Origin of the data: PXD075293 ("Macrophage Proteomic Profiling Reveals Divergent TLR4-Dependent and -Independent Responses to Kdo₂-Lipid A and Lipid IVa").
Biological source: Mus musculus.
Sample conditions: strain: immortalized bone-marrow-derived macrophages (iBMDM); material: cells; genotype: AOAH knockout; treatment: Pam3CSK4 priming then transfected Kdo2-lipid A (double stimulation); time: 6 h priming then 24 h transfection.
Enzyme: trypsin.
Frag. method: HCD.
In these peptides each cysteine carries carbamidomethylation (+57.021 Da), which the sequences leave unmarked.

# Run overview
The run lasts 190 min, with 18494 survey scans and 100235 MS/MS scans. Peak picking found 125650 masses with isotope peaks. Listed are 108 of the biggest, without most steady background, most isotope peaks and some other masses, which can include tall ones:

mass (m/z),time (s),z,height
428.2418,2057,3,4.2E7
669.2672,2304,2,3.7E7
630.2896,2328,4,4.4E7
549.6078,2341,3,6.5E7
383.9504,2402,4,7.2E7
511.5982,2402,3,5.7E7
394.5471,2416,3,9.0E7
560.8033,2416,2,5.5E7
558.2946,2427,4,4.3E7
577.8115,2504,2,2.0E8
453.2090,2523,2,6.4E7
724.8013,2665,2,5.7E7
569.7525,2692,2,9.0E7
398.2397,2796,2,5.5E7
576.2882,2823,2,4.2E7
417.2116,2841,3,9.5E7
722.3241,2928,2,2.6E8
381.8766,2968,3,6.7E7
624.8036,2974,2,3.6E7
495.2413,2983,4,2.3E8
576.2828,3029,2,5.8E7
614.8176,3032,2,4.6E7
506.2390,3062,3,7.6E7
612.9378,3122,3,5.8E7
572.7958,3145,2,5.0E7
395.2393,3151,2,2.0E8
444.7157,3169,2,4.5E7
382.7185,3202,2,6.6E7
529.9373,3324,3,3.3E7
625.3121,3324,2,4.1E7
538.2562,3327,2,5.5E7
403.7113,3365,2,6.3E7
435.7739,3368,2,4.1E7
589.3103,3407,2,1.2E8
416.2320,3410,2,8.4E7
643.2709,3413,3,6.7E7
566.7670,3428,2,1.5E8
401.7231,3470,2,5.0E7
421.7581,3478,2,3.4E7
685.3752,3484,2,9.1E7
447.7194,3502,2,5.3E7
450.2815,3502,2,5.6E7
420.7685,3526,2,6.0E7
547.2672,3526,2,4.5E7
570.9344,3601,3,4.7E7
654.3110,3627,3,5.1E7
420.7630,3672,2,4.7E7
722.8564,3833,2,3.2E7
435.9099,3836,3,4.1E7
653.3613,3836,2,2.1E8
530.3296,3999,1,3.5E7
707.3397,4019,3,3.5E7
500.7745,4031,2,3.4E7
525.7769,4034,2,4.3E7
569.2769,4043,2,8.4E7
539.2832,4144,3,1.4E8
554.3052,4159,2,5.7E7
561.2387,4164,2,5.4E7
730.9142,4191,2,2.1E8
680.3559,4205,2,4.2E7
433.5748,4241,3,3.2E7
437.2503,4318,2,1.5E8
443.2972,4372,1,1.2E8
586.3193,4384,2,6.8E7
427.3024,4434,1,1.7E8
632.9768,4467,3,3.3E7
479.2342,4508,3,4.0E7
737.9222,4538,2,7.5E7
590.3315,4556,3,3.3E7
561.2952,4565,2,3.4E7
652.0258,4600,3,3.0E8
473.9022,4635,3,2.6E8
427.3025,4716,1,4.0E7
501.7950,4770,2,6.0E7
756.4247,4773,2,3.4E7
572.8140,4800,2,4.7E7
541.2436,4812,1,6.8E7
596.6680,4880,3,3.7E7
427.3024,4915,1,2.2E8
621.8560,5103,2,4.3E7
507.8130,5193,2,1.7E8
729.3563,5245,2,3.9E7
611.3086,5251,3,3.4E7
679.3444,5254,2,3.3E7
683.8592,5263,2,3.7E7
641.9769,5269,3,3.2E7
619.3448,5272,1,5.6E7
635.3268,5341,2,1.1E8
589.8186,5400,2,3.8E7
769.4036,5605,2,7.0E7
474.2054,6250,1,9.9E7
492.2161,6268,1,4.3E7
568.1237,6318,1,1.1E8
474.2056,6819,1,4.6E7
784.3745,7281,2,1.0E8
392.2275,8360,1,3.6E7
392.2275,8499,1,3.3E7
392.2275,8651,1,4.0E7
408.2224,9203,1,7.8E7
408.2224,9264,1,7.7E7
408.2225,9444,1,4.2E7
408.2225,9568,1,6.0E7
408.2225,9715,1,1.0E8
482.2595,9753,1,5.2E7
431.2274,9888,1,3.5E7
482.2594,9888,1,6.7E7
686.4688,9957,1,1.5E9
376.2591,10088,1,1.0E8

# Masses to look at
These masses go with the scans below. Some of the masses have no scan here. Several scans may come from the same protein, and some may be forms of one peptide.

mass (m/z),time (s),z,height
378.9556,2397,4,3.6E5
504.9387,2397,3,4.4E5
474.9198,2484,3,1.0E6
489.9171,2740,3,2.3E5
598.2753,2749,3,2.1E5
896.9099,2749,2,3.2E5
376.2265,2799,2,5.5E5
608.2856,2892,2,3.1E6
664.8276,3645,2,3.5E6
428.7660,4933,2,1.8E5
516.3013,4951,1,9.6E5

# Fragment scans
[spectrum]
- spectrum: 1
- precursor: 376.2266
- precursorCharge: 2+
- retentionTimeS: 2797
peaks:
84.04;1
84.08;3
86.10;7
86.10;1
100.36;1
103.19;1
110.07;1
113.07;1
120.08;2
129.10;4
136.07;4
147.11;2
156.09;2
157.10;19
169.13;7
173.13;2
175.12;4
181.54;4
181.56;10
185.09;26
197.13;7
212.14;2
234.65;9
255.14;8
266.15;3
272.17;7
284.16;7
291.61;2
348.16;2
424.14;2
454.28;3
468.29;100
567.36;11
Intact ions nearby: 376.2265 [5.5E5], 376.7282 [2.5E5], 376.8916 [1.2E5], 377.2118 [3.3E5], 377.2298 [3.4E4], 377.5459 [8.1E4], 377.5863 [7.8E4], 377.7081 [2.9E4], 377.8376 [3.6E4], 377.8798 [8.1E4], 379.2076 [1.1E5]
Identified fragments: y1 at 175.12; y2 at 272.17; y4 at 468.29; y4^2+ at 234.65; y5 at 567.36; b2 at 185.09; b3 at 284.16; y2-NH3 at 255.14; b3-H2O at 266.15; a2 at 157.10; internal PV-CO at 169.13; internal PV at 197.13
Peptide call: SPVPVPR
How sure: high

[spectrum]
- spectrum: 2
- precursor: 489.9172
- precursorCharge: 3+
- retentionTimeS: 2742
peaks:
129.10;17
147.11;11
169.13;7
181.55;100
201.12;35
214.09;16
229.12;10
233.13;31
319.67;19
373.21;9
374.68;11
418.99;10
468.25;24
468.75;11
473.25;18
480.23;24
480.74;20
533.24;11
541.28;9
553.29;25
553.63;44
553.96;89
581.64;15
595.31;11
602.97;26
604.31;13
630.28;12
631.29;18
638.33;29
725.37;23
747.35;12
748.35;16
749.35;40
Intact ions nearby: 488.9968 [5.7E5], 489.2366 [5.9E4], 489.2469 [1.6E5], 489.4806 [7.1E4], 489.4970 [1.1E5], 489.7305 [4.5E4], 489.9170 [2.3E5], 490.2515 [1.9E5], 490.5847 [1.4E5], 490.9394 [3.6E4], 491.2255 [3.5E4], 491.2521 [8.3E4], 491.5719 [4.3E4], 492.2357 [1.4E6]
Identified fragments: y4 at 541.28; y5 at 638.33; y5^2+ at 319.67; y6 at 725.37; y8^2+ at 468.25; y12^2+ at 604.31; b6 at 533.24; b7 at 630.28; y12-H2O^2+ at 595.31; a2 at 233.13
Peptide call: M(ox)LSGGAPLSPQTHR
How sure: high

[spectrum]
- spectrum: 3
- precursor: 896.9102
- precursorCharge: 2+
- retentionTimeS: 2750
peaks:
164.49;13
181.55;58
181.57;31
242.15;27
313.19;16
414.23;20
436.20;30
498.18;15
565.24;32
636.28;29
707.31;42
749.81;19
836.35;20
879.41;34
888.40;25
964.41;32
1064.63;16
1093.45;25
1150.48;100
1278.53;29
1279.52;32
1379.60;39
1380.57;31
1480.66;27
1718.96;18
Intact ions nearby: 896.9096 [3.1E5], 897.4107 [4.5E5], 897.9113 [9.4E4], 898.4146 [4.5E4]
Identified fragments: y3 at 436.20; y4 at 565.24; y5 at 636.28; y6 at 707.31; y7 at 836.35; y8 at 964.41; y9 at 1093.45; y10 at 1150.48; y11 at 1278.53; y12 at 1379.60; y13 at 1480.66; b3 at 242.15; b4 at 313.19; b5 at 414.23; precursor-NH3^2+ at 888.40
Peptide call: AAVATTQGEQEAAETCR
How sure: very high

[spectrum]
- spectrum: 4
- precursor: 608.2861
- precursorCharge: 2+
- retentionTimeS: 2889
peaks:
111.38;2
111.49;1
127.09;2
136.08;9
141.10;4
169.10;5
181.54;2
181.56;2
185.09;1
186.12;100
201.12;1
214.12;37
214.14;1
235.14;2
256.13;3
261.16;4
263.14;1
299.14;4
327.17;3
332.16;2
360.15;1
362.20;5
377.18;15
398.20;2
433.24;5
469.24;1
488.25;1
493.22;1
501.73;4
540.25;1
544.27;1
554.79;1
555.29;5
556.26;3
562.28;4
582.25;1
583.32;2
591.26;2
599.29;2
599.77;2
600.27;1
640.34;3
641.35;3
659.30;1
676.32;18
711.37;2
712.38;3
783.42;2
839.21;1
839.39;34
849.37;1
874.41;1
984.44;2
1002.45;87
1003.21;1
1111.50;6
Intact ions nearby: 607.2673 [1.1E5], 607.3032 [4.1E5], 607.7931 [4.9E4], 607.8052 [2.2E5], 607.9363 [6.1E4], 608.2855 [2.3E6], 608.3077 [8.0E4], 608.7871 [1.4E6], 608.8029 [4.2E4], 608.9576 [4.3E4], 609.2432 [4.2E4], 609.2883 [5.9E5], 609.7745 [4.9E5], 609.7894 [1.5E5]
Identified fragments: y3 at 261.16; y4 at 362.20; y5 at 433.24; y6 at 562.28; y7 at 676.32; y8 at 839.39; y9 at 1002.45; y9^2+ at 501.73; b2 at 214.12; b3 at 377.18; b4 at 540.25; y7-NH3 at 659.30; y9-H2O at 984.44; y9-NH3^2+ at 493.22; b3-NH3 at 360.15; a2 at 186.12; precursor-NH3^2+ at 599.77; internal VY-CO at 235.14; internal VY at 263.14; Imm-Y at 136.08
Peptide call: NVYYNEATGGK
How sure: very high

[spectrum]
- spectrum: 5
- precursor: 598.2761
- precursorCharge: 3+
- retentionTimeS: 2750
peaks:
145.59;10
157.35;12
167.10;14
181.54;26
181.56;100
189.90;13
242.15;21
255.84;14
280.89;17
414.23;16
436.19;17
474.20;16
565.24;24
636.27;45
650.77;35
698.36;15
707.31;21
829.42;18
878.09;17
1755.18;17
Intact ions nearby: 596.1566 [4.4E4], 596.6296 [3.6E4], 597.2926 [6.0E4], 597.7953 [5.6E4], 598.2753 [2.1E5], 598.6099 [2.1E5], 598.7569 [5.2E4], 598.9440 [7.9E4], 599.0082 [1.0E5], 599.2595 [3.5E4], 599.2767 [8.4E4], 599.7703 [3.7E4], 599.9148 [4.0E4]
The same neutral mass as scan 3, in a different charge state and at about the same time. Recurring here: scan 3's b3, b5, y3, y4, y5 and y6.
Identified fragments: y3 at 436.19; y4 at 565.24; y5 at 636.27; y6 at 707.31; b3 at 242.15; b5 at 414.23; y8-NH3^2+ at 474.20
Peptide call: AAVATTQGEQEAAETCR
How sure: high

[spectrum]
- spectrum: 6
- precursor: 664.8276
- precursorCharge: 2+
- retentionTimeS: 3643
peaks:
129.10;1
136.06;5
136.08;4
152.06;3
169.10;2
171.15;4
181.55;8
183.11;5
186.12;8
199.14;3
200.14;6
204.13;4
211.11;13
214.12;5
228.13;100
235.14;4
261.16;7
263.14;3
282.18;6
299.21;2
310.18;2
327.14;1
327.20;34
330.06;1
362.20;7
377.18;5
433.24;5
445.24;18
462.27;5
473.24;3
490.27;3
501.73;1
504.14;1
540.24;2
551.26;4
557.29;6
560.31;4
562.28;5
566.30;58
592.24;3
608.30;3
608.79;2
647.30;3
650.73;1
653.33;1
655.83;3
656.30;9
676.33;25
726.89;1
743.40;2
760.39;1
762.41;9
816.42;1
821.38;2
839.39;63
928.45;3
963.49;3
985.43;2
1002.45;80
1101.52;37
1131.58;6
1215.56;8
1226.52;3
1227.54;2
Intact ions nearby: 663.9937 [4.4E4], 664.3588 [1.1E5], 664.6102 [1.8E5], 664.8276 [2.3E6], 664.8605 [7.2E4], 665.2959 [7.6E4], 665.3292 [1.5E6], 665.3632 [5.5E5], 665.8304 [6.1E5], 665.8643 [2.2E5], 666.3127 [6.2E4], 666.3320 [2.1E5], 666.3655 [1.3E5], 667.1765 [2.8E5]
Compared with scan 4, the neutral mass is about 113.08 Da heavier. Recurring here: that scan's y3, y4, y5, y6, y7, y8, y9 and y9^2+. Moved by the same mass: that scan's b2 to 327.20 (b3 here), b3 to 490.27 (b4 here), b4 to 653.33 (b5 here).
Identified fragments: y2 at 204.13; y3 at 261.16; y4 at 362.20; y5 at 433.24; y6 at 562.28; y7 at 676.33; y8 at 839.39; y9 at 1002.45; y9^2+ at 501.73; y10 at 1101.52; y10^2+ at 551.26; y11 at 1215.56; b2 at 228.13; b3 at 327.20; b4 at 490.27; b5 at 653.33; y1-H2O at 129.10; y2-H2O at 186.12; y8-H2O at 821.38; y9-NH3 at 985.43; b2-NH3 at 211.11; b3-NH3 at 310.18; b4-NH3 at 473.24; a2 at 200.14; a3 at 299.21; a4 at 462.27; internal NV at 214.12; internal VY-CO at 235.14; internal VY at 263.14; internal YY at 327.14; internal NVY at 377.18; internal NVYY at 540.24; Imm-Y at 136.08
Peptide call: INVYYNEATGGK
How sure: very high

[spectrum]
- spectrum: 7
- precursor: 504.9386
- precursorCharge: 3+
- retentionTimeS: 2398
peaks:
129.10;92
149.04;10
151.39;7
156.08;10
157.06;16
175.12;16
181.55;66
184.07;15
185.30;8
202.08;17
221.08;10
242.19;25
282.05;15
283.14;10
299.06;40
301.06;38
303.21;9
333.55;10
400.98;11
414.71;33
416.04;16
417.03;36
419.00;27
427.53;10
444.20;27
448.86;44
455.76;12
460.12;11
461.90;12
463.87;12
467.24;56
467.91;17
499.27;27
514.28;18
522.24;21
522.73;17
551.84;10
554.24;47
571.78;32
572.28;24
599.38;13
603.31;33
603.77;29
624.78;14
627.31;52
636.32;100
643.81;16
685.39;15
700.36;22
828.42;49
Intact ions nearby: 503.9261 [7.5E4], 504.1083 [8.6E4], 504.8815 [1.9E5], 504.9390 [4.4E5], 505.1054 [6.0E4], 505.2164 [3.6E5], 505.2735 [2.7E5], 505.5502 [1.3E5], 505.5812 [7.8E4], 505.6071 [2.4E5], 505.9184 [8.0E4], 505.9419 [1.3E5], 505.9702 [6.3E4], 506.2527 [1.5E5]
Identified fragments: y1 at 175.12; y5 at 603.31; y7 at 828.42; y7^2+ at 414.71; y9^2+ at 514.28; y11^2+ at 636.32; y12^2+ at 700.36; y12^3+ at 467.24; b2 at 242.19; b6 at 685.39; b8^2+ at 455.76; y11-H2O^2+ at 627.31; precursor-NH3^3+ at 499.27
Peptide call: LKEDKAPQVDVDR
How sure: very high

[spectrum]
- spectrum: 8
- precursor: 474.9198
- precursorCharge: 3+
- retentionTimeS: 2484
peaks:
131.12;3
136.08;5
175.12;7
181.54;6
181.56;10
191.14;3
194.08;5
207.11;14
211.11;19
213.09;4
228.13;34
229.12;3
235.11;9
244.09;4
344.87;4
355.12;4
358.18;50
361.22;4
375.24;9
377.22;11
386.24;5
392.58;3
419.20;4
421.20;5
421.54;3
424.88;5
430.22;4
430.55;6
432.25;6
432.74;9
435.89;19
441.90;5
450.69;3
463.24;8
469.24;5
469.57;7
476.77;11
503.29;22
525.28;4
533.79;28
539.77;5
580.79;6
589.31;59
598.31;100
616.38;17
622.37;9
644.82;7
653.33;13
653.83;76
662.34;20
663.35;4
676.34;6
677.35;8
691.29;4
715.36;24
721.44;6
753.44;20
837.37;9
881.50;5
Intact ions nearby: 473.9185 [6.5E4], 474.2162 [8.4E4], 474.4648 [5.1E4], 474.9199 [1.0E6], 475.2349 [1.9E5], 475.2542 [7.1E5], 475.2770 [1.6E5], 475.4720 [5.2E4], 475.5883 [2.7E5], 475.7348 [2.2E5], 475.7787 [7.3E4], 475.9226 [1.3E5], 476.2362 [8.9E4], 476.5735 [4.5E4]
Identified fragments: y1 at 175.12; y3 at 375.24; y4 at 503.29; y5 at 616.38; y6 at 753.44; y6^2+ at 377.22; y7 at 881.50; y8^2+ at 476.77; y9^2+ at 533.79; y10^2+ at 598.31; y11^2+ at 662.34; y11^3+ at 441.90; b2 at 228.13; y7-H2O^2+ at 432.25; y7-NH3^2+ at 432.74; y9-NH3^2+ at 525.28; y10-H2O^2+ at 589.31; y11-H2O^2+ at 653.33; y11-NH3^2+ at 653.83; b2-NH3 at 211.11; precursor-NH3^3+ at 469.24; internal EN at 244.09; precursor-NH3^3+ M+1 at 469.57
Peptide call: VQENAQHIQSLR
How sure: very high

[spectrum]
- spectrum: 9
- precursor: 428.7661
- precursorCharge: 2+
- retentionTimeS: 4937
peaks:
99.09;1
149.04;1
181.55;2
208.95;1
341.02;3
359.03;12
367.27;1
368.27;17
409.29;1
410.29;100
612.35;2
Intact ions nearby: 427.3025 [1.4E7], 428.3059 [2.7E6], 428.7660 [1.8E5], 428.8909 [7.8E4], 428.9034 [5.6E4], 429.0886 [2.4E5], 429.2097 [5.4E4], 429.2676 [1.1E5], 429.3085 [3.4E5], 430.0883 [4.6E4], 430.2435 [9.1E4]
Identified fragments: b5 at 612.35
Peptide call: KEPRTLL
How sure: low

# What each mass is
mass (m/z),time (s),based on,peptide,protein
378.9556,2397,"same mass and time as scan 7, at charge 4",LKEDKAPQVDVDR,Gars1
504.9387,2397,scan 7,LKEDKAPQVDVDR,Gars1
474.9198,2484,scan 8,VQENAQHIQSLR,a variant or close relative of Noc2l
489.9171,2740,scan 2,M(ox)LSGGAPLSPQTHR,Acsl4
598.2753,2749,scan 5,AAVATTQGEQEAAETCR,Noc2l
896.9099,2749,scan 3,AAVATTQGEQEAAETCR,Noc2l
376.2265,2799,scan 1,SPVPVPR,Raly
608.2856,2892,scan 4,NVYYNEATGGK,Tubb4b
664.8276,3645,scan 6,INVYYNEATGGK,Tubb4b
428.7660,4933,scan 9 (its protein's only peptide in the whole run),KEPRTLL (uncertain),"Flad1, if the peptide is right (rests on one peptide)"
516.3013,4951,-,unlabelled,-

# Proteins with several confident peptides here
- Scans 3, 5 and 8: 2 peptides of Nucleolar complex protein 2 homolog (Noc2l, Q9WV70) or of its close relatives.
- Scans 4 and 6: 2 peptides of Tubulin beta-4B chain (Tubb4b, P68372). These scans cover residues 47-58 of its 445 residues.